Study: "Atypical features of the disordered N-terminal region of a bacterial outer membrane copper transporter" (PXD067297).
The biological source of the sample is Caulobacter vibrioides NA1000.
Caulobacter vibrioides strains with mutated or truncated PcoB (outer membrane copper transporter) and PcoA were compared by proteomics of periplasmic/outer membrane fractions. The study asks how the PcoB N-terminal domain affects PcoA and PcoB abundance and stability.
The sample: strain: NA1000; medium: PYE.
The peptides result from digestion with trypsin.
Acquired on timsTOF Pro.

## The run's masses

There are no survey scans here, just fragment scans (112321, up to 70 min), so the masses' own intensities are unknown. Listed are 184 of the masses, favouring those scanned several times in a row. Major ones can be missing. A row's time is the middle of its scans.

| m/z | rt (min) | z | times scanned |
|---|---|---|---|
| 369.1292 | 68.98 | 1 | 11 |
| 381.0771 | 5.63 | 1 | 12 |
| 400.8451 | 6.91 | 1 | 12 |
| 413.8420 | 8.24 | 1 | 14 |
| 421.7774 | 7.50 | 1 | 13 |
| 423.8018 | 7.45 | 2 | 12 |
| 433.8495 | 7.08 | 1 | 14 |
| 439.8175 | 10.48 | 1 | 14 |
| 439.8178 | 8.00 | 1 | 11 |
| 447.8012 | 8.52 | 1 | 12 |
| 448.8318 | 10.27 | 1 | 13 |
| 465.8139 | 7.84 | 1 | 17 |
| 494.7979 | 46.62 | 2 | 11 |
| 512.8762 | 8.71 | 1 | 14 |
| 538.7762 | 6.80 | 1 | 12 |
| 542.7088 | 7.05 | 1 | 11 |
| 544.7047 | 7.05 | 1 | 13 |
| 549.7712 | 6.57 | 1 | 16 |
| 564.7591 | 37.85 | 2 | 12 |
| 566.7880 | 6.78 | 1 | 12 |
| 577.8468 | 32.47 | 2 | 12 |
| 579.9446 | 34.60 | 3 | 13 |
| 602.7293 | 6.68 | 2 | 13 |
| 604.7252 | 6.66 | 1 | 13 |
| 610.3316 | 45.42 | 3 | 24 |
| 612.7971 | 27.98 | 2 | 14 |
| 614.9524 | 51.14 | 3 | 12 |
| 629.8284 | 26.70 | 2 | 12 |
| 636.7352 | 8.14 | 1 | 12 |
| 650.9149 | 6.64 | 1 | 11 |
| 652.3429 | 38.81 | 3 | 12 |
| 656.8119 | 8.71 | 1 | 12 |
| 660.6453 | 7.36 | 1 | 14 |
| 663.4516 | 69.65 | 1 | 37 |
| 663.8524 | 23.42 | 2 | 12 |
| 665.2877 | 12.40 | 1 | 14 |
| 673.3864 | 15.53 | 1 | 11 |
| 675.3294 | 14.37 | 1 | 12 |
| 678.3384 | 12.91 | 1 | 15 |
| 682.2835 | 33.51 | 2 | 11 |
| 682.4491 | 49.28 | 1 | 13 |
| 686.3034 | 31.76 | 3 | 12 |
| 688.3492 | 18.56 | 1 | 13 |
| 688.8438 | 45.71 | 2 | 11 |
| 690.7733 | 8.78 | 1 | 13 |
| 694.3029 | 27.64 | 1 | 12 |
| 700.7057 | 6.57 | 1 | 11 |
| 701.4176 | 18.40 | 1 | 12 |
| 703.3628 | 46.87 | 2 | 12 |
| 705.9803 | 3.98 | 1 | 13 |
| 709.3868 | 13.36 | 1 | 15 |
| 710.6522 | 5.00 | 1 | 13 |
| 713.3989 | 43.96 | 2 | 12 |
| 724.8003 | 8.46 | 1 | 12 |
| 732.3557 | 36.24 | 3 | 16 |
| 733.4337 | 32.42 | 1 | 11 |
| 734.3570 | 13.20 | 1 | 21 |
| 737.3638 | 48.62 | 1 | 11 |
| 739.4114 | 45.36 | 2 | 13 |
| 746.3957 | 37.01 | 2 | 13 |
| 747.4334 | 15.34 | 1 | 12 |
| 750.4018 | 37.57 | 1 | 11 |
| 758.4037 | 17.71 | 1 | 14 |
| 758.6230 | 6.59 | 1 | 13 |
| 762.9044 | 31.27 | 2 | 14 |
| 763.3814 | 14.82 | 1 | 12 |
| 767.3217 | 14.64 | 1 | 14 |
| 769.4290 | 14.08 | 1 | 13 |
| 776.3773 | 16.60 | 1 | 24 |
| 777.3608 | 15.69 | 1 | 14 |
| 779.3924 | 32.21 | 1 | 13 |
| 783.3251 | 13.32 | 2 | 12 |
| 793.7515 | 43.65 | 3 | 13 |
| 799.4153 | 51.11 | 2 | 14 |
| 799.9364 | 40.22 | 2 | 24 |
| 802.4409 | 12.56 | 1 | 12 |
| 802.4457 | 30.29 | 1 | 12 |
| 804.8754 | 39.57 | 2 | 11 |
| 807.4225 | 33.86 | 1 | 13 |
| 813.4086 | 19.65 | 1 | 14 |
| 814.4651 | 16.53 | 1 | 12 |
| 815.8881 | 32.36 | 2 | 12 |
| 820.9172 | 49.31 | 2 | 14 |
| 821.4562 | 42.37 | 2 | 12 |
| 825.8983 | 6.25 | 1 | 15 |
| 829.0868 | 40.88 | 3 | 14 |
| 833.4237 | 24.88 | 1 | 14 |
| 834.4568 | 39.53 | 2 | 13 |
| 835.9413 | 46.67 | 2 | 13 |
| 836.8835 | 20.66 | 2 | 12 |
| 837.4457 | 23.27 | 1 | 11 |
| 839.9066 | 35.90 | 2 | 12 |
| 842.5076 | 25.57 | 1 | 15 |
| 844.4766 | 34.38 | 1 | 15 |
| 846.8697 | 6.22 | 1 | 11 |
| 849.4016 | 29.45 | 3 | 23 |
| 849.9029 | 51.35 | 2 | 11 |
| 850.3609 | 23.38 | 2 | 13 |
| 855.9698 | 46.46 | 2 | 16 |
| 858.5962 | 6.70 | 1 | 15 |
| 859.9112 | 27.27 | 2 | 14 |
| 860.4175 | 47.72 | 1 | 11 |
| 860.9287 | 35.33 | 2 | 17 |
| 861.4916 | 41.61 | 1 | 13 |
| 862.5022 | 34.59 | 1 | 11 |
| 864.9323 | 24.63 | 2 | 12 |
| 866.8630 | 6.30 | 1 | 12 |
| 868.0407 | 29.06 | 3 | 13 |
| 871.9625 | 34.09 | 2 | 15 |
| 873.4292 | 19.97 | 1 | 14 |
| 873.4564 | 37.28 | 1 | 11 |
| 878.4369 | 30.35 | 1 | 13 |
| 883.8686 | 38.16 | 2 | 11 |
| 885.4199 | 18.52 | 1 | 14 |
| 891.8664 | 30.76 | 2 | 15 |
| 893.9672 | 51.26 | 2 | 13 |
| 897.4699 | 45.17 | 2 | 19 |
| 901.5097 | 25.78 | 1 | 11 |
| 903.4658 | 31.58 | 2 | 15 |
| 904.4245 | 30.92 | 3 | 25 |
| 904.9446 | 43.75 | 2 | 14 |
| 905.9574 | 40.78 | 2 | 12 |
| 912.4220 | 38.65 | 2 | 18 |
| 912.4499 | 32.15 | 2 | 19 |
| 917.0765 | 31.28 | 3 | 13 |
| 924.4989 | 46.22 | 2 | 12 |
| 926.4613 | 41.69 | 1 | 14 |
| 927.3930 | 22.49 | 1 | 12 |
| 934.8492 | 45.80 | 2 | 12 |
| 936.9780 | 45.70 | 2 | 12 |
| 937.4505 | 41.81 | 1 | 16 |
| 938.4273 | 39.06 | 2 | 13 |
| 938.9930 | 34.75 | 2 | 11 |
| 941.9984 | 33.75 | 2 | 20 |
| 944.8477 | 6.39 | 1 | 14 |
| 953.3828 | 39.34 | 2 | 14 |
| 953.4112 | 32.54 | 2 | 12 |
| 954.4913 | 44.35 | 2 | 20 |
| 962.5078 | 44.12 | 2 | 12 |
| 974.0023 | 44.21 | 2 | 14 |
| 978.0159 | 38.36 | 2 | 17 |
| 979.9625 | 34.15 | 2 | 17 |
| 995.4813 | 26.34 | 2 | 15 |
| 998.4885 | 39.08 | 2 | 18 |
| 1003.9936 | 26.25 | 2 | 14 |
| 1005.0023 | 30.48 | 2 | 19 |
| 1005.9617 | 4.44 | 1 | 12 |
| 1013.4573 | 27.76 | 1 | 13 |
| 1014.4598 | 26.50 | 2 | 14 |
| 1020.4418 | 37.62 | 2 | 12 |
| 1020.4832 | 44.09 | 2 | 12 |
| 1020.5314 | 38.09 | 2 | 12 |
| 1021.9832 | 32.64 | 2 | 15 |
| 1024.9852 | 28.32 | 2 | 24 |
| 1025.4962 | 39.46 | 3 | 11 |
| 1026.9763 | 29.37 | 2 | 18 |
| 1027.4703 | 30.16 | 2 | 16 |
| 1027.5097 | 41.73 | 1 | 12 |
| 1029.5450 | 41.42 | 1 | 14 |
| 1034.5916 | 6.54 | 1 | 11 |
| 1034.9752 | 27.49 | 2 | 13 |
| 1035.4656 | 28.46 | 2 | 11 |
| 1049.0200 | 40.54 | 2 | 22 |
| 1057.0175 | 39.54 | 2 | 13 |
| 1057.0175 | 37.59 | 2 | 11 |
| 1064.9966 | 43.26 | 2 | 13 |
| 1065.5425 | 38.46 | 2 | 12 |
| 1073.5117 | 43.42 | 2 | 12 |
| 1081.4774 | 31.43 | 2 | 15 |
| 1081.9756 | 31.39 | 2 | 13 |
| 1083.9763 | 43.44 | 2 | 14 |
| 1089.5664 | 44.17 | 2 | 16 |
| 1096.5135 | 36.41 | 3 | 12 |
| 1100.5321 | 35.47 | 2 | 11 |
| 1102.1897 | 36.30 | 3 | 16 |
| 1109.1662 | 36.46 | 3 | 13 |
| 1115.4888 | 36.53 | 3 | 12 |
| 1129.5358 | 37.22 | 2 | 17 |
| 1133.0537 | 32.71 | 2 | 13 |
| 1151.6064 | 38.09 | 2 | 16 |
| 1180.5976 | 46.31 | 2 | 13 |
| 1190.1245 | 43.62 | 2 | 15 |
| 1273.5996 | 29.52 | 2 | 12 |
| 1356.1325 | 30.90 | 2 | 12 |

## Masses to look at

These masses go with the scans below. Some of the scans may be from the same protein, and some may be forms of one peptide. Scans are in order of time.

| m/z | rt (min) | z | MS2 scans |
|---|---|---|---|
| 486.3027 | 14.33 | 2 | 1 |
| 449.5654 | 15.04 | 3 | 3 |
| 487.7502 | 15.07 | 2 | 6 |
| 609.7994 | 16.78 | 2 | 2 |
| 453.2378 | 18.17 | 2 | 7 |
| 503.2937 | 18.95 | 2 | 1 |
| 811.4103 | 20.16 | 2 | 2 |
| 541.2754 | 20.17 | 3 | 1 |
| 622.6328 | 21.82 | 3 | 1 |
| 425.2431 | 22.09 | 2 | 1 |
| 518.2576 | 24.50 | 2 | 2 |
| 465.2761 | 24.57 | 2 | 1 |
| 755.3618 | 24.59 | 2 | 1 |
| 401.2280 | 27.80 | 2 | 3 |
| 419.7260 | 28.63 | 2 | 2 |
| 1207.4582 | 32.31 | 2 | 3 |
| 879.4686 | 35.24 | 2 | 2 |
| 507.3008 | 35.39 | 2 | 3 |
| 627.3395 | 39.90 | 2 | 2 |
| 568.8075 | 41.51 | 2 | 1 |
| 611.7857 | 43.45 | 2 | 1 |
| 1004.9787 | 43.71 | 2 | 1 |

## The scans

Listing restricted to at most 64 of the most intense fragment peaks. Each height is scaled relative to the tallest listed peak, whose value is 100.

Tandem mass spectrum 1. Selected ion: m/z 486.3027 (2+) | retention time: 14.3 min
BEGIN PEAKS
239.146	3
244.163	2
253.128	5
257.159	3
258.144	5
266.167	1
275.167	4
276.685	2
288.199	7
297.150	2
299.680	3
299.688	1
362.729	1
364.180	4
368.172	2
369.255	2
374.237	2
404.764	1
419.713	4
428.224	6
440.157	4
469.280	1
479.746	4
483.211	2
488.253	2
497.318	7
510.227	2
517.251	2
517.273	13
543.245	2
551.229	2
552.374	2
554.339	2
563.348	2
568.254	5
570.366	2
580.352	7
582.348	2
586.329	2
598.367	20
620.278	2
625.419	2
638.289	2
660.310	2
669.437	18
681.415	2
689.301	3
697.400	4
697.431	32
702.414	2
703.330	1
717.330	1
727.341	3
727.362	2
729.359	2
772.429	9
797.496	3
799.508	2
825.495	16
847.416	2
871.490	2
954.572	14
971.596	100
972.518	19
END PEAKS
Peak labels: 257.159 (y2-18), 258.144 (y2-17), 275.167 (y2), 299.688 (b5^2+), 369.255 (b3), 374.237 (y3), 497.318 (b4), 580.352 (b5-18), 586.329 (y5-17), 598.367 (b5), 669.437 (a6), 697.431 (b6), 702.414 (y6), 797.496 (y7-18), 825.495 (b7), 971.596 (prec)
Suggested sequence: RIVQTVQK 0.99

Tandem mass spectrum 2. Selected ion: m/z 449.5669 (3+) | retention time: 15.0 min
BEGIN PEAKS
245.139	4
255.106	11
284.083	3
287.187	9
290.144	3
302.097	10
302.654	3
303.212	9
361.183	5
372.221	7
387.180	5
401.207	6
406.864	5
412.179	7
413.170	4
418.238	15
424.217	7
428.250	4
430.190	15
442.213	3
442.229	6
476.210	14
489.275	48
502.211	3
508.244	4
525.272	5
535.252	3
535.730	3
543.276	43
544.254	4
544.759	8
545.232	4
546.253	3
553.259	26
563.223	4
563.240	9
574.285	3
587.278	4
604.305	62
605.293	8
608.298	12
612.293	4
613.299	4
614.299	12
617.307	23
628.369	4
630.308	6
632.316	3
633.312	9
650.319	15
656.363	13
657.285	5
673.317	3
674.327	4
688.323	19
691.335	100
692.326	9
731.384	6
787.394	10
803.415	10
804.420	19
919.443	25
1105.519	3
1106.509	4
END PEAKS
Peak labels: 245.139 (y4^2+), 302.097 (internal GED), 302.654 (y5^2+), 303.212 (y2), 401.207 (y3-17), 418.238 (y3), 428.250 (b4), 430.190 (internal KGED), 489.275 (y4), 525.272 (b5-18), 543.276 (b5), 544.254 (y10-18^2+), 553.259 (y10^2+), 587.278 (y5-17), 604.305 (y5), 608.298 (y11-18^2+), 617.307 (y11^2+), 628.369 (a6), 656.363 (b6), 673.317 (y6-18), 691.335 (y6), 787.394 (y7-17), 804.420 (y7), 919.443 (y8), 1105.519 (y10)
Suggested sequence: LKGEDLSDADRK 0.99

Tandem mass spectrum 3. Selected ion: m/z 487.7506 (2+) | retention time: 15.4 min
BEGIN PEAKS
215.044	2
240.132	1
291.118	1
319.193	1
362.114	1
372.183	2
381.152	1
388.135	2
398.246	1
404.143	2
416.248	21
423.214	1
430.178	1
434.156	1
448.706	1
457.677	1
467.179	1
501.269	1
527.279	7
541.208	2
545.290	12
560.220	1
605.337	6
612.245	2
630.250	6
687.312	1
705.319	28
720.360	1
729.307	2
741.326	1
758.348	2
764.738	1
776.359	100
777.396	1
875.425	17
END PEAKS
Peak labels: 319.193 (y3), 416.248 (y4), 527.279 (y5-18), 545.290 (y5), 687.312 (y6-18), 705.319 (y6), 758.348 (y7-18), 776.359 (y7), 875.425 (y8)
Suggested sequence: VVAC[+57.0215]EPTAK 0.99

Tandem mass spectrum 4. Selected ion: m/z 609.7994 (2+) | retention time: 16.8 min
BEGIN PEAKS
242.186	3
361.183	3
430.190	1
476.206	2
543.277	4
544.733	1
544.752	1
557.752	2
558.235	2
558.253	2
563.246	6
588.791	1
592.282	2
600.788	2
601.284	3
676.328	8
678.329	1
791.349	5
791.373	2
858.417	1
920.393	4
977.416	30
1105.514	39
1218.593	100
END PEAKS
Compared with scan 2, the neutral mass is about 128.09 Da lighter. Shared peaks include that scan's b5. Moved by the same mass: that scan's y4 to 361.183 (y3 here), y5 to 476.206 (y4 here), y6 to 563.246 (y5 here), y7 to 676.328 (y6 here), y8 to 791.349 (y7 here).
Peak labels: 242.186 (b2), 361.183 (y3), 430.190 (internal KGED), 476.206 (y4), 543.277 (b5), 544.752 (y10-17^2+), 563.246 (y5), 600.788 (prec-18^2+), 601.284 (prec-17^2+), 676.328 (y6), 791.349 (y7), 858.417 (b8), 920.393 (y8), 977.416 (y9), 1105.514 (y10), 1218.593 (prec)
Suggested sequence: LKGEDLSDADR 0.99

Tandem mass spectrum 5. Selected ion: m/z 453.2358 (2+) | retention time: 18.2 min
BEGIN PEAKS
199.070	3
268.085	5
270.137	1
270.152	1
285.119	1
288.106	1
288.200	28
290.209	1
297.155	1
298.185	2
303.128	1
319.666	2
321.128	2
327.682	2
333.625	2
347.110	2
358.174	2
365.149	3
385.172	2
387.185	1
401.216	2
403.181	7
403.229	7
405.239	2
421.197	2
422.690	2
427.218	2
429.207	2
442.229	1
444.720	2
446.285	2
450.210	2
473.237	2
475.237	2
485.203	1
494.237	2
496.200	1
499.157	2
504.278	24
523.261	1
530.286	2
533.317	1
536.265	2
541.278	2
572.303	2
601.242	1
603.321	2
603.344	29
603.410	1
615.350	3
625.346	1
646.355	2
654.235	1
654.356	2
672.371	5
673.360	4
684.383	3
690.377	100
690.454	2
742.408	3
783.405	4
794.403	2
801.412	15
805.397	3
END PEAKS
Peak labels: 199.070 (b2-17), 285.119 (b3-18), 288.200 (y2), 303.128 (b3), 385.172 (b4-17), 403.181 (internal SVTD), 403.229 (y3), 444.720 (prec-17^2+), 504.278 (y4), 601.242 (b6-17), 603.344 (y5), 672.371 (y6-18), 673.360 (y6-17), 690.377 (y6), 801.412 (y7-17)
Suggested sequence: SQSVTDIR 0.99

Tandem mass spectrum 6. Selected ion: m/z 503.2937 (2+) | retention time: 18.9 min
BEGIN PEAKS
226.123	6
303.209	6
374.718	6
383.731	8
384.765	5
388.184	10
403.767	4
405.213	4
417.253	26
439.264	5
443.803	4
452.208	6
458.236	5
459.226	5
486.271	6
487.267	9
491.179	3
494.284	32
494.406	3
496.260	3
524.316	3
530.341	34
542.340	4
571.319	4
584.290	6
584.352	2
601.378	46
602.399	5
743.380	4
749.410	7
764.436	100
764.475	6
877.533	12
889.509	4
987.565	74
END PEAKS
Peak labels: 303.209 (y2), 388.184 (b3-17), 405.213 (b3), 417.253 (y3), 439.264 (y7^2+), 458.236 (b4-18), 459.226 (b4-17), 494.284 (prec-18^2+), 530.341 (y4), 571.319 (b5-18), 584.352 (y5-17), 601.378 (y5), 764.436 (y6), 877.533 (y7)
Suggested sequence: QLYAINKR 0.99

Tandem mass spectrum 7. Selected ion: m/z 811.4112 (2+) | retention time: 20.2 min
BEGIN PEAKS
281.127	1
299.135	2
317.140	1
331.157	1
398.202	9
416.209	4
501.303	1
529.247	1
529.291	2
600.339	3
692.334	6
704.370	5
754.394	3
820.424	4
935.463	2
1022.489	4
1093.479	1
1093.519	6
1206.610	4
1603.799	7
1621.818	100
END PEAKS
Peak labels: 299.135 (b3-18), 317.140 (b3), 398.202 (b4-18), 416.209 (b4), 501.303 (a5), 529.291 (b5), 600.339 (b6), 692.334 (y6), 754.394 (y14^2+), 820.424 (y7), 935.463 (y8), 1022.489 (y9), 1093.519 (y10), 1206.610 (y11), 1621.818 (prec)
Suggested sequence: NTTVIASDKPAAYDR 0.99

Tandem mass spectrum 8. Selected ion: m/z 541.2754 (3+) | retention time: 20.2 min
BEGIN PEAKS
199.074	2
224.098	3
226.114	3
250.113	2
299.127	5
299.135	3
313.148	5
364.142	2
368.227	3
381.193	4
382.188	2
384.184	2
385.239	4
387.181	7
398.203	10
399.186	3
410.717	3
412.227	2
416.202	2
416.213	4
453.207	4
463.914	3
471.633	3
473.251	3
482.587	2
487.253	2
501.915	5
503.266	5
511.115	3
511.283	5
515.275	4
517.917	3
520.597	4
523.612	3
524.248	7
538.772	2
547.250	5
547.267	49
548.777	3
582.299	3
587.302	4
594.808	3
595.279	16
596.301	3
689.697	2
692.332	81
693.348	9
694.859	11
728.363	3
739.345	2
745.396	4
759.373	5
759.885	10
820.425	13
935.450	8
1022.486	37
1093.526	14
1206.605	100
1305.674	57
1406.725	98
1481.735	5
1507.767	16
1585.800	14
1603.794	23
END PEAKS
Same neutral mass as scan 7, in a different charge state and at about the same time. Recurring here: that scan's b4, y6, y7, y8, y9, y10 and y11.
Peak labels: 199.074 (b2-17), 299.135 (b3-18), 368.227 (internal KPAA), 398.203 (b4-18), 399.186 (b4-17), 410.717 (y7^2+), 416.213 (b4), 453.207 (y3), 511.283 (b5-18), 524.248 (y4), 547.267 (y10^2+), 594.808 (y11-18^2+), 595.279 (y5), 692.332 (y6), 694.859 (y13-18^2+), 820.425 (y7), 935.450 (y8), 1022.486 (y9), 1093.526 (y10), 1206.605 (y11), 1305.674 (y12), 1406.725 (y13), 1507.767 (y14)
Suggested sequence: NTTVIASDKPAAYDR 0.99

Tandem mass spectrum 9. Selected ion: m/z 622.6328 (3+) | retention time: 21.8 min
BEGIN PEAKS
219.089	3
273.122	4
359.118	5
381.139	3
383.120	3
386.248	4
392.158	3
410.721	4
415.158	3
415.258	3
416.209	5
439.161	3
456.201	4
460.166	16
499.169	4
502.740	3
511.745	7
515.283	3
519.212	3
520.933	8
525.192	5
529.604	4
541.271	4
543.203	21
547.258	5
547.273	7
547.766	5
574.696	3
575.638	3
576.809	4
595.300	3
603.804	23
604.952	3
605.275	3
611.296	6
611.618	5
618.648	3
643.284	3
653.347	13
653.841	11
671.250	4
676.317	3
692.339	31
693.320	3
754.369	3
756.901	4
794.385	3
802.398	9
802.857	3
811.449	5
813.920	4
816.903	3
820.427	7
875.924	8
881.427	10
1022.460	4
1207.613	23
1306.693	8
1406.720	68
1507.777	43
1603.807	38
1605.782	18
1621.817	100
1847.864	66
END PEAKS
Relative to scan 8, this peptide measures about 244.07 Da heavier. The peaks in common include that scan's y6, y7, y7^2+, y10^2+, y13 and y14.
Peak labels: 273.122 (y2-17), 359.118 (b3), 410.721 (y7^2+), 460.166 (b4), 502.740 (y9-18^2+), 511.745 (y9^2+), 543.203 (b5-18), 547.273 (y10^2+), 595.300 (y11-17^2+), 603.804 (y11^2+), 653.347 (y12^2+), 692.339 (y6), 802.398 (y15-18^2+), 820.427 (y7), 875.924 (y16^2+), 1406.720 (y13), 1507.777 (y14), 1603.807 (y15-18), 1621.817 (y15)
Suggested sequence: DENTTVIASDKPAAYDR 0.99

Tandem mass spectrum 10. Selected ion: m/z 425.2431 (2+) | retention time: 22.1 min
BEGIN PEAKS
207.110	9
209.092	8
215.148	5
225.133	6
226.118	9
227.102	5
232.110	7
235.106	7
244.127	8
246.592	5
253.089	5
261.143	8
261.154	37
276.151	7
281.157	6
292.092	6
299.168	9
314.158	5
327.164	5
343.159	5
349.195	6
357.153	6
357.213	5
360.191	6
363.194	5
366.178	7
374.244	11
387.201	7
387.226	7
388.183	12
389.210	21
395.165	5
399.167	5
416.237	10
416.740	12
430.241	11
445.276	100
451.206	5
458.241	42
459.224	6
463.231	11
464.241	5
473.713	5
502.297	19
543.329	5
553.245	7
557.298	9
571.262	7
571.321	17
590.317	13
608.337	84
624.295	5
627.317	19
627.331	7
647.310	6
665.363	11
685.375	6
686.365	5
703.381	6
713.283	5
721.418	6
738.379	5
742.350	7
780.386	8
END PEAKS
Relative to scan 6, the neutral mass is about 156.10 Da lighter. Shifted by that mass: that scan's y3 to 261.154 (y2 here), y4 to 374.244 (y3 here), y5 to 445.276 (y4 here), y6 to 608.337 (y5 here), y7 to 721.418 (y6 here).
Peak labels: 207.110 (internal YA-28), 235.106 (internal YA), 244.127 (y2-17), 261.154 (y2), 299.168 (internal AIN), 357.213 (y3-17), 374.244 (y3), 387.201 (b3-18), 388.183 (b3-17), 416.237 (prec-18^2+), 445.276 (y4), 458.241 (b4-18), 459.224 (b4-17), 571.321 (b5-18), 608.337 (y5), 685.375 (b6-18), 703.381 (b6), 721.418 (y6)
Suggested sequence: QLYAINK 0.99

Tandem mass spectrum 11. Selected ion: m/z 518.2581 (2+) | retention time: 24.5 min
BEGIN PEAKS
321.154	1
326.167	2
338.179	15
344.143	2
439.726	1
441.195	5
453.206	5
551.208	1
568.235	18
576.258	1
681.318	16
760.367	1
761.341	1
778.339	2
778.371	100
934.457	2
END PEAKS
Peak labels: 321.154 (y2-17), 326.167 (internal PID), 338.179 (y2), 344.143 (internal IDD), 441.195 (internal PIDD), 453.206 (y3), 551.208 (y4-17), 568.235 (y4), 681.318 (y5), 760.367 (y6-18), 761.341 (y6-17), 778.371 (y6), 934.457 (y8)
Suggested sequence: TGVPIDDYR 0.99

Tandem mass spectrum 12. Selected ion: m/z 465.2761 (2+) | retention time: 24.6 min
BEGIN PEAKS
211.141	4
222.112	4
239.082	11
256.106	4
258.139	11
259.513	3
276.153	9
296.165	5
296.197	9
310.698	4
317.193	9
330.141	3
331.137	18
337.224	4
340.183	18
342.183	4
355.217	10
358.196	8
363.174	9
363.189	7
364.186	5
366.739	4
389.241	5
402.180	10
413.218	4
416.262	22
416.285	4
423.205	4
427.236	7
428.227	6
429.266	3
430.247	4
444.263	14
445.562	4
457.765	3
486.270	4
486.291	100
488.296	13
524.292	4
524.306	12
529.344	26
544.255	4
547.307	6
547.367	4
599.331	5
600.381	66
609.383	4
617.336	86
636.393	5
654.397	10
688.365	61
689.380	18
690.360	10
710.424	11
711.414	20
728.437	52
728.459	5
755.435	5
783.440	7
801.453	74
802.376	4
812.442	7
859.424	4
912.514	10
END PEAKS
Peak labels: 276.153 (y2), 296.197 (b3-17), 342.183 (internal MPL), 389.241 (y3), 413.218 (internal LAMP), 427.236 (b4-17), 444.263 (b4), 486.291 (y4), 524.292 (b5-17), 599.331 (y5-18), 617.336 (y5), 636.393 (b6-18), 654.397 (b6), 688.365 (y6), 783.440 (b7), 801.453 (y7)
Suggested sequence: KLAMPLEK 0.99

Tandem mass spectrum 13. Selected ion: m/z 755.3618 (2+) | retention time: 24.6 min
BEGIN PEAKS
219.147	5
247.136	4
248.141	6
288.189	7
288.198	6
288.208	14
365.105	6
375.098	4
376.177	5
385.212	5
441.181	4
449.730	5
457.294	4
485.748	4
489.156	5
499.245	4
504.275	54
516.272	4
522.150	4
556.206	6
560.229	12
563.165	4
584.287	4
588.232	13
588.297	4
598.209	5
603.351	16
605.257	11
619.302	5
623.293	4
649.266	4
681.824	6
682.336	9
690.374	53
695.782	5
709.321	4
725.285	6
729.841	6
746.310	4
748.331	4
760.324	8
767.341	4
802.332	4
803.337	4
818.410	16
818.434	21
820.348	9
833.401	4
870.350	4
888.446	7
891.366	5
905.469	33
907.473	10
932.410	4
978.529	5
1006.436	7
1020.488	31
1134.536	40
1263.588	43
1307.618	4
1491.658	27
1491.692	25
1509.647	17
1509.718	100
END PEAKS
Against scan 5, this peptide measures about 604.25 Da heavier. The peaks in common include scan 5's y2, y4, y5 and y6.
Peak labels: 219.147 (a2), 288.208 (y2), 385.212 (y3-18), 504.275 (y4), 588.232 (b5-17), 603.351 (y5), 605.257 (b5), 623.293 (y11-18^2+), 681.824 (y12^2+), 690.374 (y6), 802.332 (b7-18), 803.337 (b7-17), 818.434 (y7), 820.348 (b7), 888.446 (y8-17), 905.469 (y8), 1006.436 (b9), 1020.488 (y9), 1134.536 (y10), 1263.588 (y11), 1509.718 (prec)
Suggested sequence: FVENDSQSVTDIR 0.99

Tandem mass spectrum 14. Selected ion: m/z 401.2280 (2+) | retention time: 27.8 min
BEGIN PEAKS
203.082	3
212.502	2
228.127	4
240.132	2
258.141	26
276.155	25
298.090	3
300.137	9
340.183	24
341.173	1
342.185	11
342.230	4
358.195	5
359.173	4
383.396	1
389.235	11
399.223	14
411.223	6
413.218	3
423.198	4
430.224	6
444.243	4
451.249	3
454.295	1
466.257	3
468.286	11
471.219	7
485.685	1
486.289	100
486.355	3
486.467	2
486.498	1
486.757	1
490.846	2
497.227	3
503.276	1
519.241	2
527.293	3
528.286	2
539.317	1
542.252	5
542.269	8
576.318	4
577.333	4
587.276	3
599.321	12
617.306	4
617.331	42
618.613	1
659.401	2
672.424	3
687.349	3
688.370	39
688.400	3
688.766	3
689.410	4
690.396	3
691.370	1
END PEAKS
Against scan 12, this peptide measures about 128.10 Da lighter. Recurring here: that scan's y2, y3, y4, y5 and y6.
Peak labels: 203.082 (internal AM), 258.141 (y2-18), 276.155 (y2), 300.137 (internal AMP), 340.183 (internal PLE), 342.185 (internal MPL), 389.235 (y3), 413.218 (b4), 468.286 (y4-18), 486.289 (y4), 599.321 (y5-18), 617.331 (y5), 688.370 (y6)
Suggested sequence: LAMPLEK 0.98

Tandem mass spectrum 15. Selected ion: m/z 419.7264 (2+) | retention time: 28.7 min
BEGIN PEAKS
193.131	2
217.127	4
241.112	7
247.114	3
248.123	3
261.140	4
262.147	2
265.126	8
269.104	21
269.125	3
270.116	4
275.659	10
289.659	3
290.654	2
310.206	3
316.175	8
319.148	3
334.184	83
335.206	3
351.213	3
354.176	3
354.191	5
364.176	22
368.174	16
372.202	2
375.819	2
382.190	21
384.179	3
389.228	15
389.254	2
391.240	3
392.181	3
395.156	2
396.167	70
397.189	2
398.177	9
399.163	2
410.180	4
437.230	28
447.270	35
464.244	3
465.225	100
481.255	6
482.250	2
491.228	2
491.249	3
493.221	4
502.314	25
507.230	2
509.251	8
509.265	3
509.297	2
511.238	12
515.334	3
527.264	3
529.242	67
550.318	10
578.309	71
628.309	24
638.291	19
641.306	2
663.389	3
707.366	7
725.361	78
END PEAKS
Peak labels: 193.131 (b2-18), 261.140 (y2), 265.126 (y4^2+), 289.659 (b5^2+), 334.184 (internal PVH), 354.176 (y6-18^2+), 368.174 (internal VHM), 382.190 (internal HMI), 392.181 (y3), 447.270 (b4), 465.225 (internal PVHM), 481.255 (internal VHMI), 529.242 (y4), 550.318 (a5), 578.309 (b5), 628.309 (y5), 725.361 (y6)
Suggested sequence: IPVHMIE 0.95

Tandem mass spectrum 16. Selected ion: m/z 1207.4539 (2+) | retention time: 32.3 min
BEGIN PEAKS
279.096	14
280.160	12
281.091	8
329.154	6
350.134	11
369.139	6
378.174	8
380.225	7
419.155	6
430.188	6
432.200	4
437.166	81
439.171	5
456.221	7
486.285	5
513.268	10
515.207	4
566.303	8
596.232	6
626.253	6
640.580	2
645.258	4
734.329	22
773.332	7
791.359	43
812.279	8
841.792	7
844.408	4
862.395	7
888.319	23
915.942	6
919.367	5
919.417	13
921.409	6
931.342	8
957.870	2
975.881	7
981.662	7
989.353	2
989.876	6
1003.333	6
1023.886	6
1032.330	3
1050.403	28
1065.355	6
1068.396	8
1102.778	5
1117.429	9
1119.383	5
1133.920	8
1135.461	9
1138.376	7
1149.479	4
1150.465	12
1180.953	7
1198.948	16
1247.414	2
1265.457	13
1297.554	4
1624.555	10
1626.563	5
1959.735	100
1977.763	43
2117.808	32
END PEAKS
Peak labels: 279.096 (y2), 350.134 (y3), 419.155 (y4-18), 437.166 (y4), 515.207 (b6), 626.253 (b7-18), 734.329 (y7), 791.359 (y8), 862.395 (y9), 888.319 (b9), 919.417 (y10), 1003.333 (b10), 1149.479 (y12), 1198.948 (prec-17^2+), 1247.414 (b12-18), 1265.457 (b12), 1959.735 (b20-18), 1977.763 (b20), 2117.808 (b22-18)
Suggested sequence: AEGAEGEDEDDFDDGAGPTVSAME 0.90

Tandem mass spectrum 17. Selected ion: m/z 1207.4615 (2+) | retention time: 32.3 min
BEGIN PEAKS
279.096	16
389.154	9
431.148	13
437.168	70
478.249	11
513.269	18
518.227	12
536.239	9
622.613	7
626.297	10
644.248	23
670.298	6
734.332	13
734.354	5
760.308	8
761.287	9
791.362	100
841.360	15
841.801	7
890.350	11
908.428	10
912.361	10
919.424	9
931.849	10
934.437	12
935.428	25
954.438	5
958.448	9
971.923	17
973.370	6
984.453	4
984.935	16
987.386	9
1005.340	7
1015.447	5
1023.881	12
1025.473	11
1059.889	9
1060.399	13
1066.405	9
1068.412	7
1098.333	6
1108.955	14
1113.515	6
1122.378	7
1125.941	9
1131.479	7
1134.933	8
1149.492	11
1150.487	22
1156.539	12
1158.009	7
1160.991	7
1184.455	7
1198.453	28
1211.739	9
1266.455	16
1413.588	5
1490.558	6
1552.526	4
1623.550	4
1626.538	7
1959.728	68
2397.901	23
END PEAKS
The same precursor as scan 16 and at about the same time. Recurring here: that scan's y2, y4, y7, y8, y10 and y12.
Peak labels: 279.096 (y2), 437.168 (y4), 518.227 (y5-18), 536.239 (y5), 644.248 (b7), 734.332 (y7), 791.362 (y8), 919.424 (y10), 1131.479 (y12-18), 1149.492 (y12), 1198.453 (prec-18^2+), 1552.526 (b15), 1623.550 (b16), 1959.728 (b20-18)
Suggested sequence: AEGAEGEDEDDFDDGAGPTVSAME 0.90

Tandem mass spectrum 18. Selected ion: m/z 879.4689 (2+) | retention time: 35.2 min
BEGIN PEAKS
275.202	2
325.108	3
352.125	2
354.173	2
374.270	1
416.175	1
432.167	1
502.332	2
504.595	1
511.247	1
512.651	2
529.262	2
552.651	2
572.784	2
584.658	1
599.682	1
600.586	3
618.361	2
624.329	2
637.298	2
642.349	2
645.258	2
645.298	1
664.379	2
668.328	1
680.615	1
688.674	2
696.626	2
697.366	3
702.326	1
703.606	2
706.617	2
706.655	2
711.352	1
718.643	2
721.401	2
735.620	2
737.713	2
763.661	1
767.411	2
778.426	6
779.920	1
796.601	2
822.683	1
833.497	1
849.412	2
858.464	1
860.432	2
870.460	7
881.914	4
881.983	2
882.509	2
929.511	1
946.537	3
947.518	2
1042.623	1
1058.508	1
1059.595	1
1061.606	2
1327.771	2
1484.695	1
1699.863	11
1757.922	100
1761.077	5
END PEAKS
Peak labels: 275.202 (y2), 374.270 (y3), 432.167 (b5), 502.332 (y5), 721.401 (y14^2+), 778.426 (y16^2+), 870.460 (prec-18^2+), 929.511 (y9-17), 946.537 (y9), 1059.595 (y10), 1757.922 (prec)
Suggested sequence: TTGGDGPLLDLTDAGVKK 0.70

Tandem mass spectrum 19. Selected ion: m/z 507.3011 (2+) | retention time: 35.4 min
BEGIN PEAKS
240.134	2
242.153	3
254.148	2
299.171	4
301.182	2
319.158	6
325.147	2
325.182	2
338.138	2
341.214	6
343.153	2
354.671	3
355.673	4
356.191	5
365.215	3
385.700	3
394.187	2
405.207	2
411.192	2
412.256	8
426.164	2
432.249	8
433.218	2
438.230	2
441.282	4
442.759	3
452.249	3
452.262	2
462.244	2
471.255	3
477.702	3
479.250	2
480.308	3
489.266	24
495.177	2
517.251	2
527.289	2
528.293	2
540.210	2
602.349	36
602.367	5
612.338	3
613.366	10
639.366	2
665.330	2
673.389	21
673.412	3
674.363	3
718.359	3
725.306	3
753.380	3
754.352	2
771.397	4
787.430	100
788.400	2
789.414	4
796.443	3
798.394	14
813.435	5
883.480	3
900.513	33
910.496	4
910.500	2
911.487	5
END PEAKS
Peak labels: 299.171 (internal LNA), 319.158 (y3), 341.214 (b3), 356.191 (internal NALG), 385.700 (y8-17^2+), 412.256 (b4), 432.249 (y4), 471.255 (y5-18), 489.266 (y5), 602.349 (y6), 673.389 (y7), 787.430 (y8), 883.480 (y9-17), 900.513 (y9)
Suggested sequence: LLNALGLGDK 0.99

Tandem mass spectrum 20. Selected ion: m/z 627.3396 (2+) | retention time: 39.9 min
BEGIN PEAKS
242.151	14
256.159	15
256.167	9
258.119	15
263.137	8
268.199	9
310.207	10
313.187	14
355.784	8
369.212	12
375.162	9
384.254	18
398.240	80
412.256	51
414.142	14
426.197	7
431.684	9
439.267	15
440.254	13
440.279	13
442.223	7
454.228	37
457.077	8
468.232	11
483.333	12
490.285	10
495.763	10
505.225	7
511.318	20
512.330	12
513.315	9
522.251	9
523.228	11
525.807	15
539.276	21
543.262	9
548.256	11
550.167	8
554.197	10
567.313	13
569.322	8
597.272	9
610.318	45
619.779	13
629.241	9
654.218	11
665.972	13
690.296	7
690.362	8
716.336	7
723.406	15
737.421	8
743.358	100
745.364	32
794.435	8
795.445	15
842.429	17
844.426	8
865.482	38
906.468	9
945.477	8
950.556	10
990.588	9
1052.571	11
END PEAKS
Peak labels: 242.151 (internal AIG), 256.167 (b3), 313.187 (b4), 412.256 (b5), 454.228 (internal VPQE), 483.333 (a6), 511.318 (b6), 610.318 (internal PQELAA), 743.358 (y7), 842.429 (y8), 865.482 (b9)
Suggested sequence: AAIGVVPQELAAD 0.80

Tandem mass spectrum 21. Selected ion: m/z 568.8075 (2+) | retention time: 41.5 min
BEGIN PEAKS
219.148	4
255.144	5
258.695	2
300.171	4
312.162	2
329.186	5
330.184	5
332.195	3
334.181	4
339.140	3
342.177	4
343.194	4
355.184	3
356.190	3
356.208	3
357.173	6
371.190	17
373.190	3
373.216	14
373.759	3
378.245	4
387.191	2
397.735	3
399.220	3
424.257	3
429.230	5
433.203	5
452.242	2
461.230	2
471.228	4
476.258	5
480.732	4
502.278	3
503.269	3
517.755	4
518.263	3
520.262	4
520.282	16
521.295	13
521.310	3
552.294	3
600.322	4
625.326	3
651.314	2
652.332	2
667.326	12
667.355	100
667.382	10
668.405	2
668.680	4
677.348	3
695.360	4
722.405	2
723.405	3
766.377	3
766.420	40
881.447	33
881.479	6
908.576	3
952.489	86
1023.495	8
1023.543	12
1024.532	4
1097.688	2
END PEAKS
Peak labels: 255.144 (y2-17), 334.181 (y5^2+), 343.194 (a4), 356.190 (y3-17), 357.173 (internal AADV), 371.190 (b4), 373.216 (y3), 433.203 (internal ADVF), 452.242 (b5-18), 502.278 (y4-18), 503.269 (y4-17), 520.282 (y4), 667.355 (y5), 766.420 (y6), 881.447 (y7), 952.489 (y8)
Suggested sequence: LAADVFFTPR 0.99

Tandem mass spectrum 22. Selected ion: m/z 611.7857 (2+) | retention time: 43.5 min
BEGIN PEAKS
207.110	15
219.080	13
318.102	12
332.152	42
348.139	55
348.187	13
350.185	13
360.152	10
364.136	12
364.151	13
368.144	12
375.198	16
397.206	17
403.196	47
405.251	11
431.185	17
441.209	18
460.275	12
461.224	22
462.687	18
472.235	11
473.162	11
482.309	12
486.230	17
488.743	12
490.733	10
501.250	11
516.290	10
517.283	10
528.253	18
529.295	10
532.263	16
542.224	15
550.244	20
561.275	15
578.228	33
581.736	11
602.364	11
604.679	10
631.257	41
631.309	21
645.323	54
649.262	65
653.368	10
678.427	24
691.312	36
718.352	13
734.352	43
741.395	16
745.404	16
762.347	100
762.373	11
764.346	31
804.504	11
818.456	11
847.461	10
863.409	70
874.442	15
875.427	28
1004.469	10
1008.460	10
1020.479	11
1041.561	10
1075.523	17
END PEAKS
Peak labels: 219.080 (a2), 348.139 (y3), 360.152 (b3), 397.206 (internal DLPA), 403.196 (internal PAYA), 461.224 (y4), 528.253 (b5), 532.263 (y5), 645.323 (internal PAYAIE), 691.312 (b6), 734.352 (a7), 762.347 (b7), 863.409 (y8), 875.427 (b8), 1004.469 (b9), 1075.523 (b10)
Suggested sequence: MDLPAYAIEAE 0.99

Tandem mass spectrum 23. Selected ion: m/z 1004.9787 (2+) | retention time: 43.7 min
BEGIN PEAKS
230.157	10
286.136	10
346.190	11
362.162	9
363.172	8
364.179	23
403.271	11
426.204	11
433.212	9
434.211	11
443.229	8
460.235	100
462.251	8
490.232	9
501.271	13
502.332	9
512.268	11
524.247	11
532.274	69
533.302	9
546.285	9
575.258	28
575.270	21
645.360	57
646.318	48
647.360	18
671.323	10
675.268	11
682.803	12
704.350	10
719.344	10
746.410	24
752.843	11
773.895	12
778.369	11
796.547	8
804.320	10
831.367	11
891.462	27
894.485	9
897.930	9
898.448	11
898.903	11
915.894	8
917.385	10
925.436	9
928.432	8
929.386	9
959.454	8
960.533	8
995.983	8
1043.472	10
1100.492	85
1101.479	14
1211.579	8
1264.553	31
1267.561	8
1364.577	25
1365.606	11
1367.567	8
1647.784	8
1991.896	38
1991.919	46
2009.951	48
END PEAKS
Peak labels: 443.229 (b4-18), 460.235 (y4), 532.274 (b5), 575.270 (y5), 645.360 (b6), 682.803 (y13^2+), 746.410 (b7), 891.462 (b8-18), 897.930 (y17^2+), 928.432 (y9), 995.983 (prec-18^2+), 1043.472 (y10), 1100.492 (y11), 1364.577 (y13), 1647.784 (y16)
Suggested sequence: DVFVALTYGDPNAADPTKD 0.99

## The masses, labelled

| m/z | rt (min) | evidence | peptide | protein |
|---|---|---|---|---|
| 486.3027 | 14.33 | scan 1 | RIVQTVQK | rpoD |
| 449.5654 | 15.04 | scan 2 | LKGEDLSDADRK | rpoD |
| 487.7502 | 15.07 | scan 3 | VVAC[+57.0215]EPTAK | ABC transporter ATP-binding protein (A0A0H3C4N4) |
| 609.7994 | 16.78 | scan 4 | LKGEDLSDADR | rpoD |
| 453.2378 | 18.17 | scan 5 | SQSVTDIR | rpoD |
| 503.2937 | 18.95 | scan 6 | QLYAINKR | rpoD |
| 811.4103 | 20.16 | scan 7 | NTTVIASDKPAAYDR | rpoD |
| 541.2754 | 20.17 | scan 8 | NTTVIASDKPAAYDR | rpoD |
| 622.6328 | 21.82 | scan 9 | DENTTVIASDKPAAYDR | rpoD |
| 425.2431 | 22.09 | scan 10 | QLYAINK | rpoD |
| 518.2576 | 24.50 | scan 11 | TGVPIDDYR | rpoD |
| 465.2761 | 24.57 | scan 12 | KLAMPLEK | rpoD |
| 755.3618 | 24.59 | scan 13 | FVENDSQSVTDIR | rpoD |
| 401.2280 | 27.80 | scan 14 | LAMPLEK | rpoD |
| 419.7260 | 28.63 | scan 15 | IPVHMIE | rpoD |
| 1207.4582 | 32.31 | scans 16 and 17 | AEGAEGEDEDDFDDGAGPTVSAME | rpoD |
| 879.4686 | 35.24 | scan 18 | TTGGDGPLLDLTDAGVKK (uncertain) | rpoD, if the peptide is right |
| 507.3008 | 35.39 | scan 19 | LLNALGLGDK | ABC transporter ATP-binding protein (A0A0H3C4N4) |
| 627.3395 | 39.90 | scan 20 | AAIGVVPQELAAD (uncertain) | ABC transporter ATP-binding protein (A0A0H3C4N4), if the peptide is right |
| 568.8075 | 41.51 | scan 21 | LAADVFFTPR | ABC transporter ATP-binding protein (A0A0H3C4N4) |
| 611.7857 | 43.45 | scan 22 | MDLPAYAIEAE | ABC transporter ATP-binding protein (A0A0H3C4N4) |
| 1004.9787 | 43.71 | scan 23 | DVFVALTYGDPNAADPTKD | ABC transporter ATP-binding protein (A0A0H3C4N4) |

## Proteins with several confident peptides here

- Scans 1, 2, 4, 5, 6, 7, 8, 9, 10, 11, 12, 13, 14, 15, 16 and 17: 14 peptides of RNA polymerase sigma factor RpoD (rpoD, P52324). These scans cover residues 94-110, 216-239, 272-283, 312-319, 368-380, 390-406, 491-497 and 525-532 of its 652 residues. Scan 18 may belong here too.
- Scans 3, 19, 21, 22 and 23: 5 peptides of ABC transporter ATP-binding protein (CCNA_00188, A0A0H3C4N4). These scans cover residues 1-11, 95-104, 126-135, 220-228 and 302-320 of its 320 residues. Scan 20 may belong here too.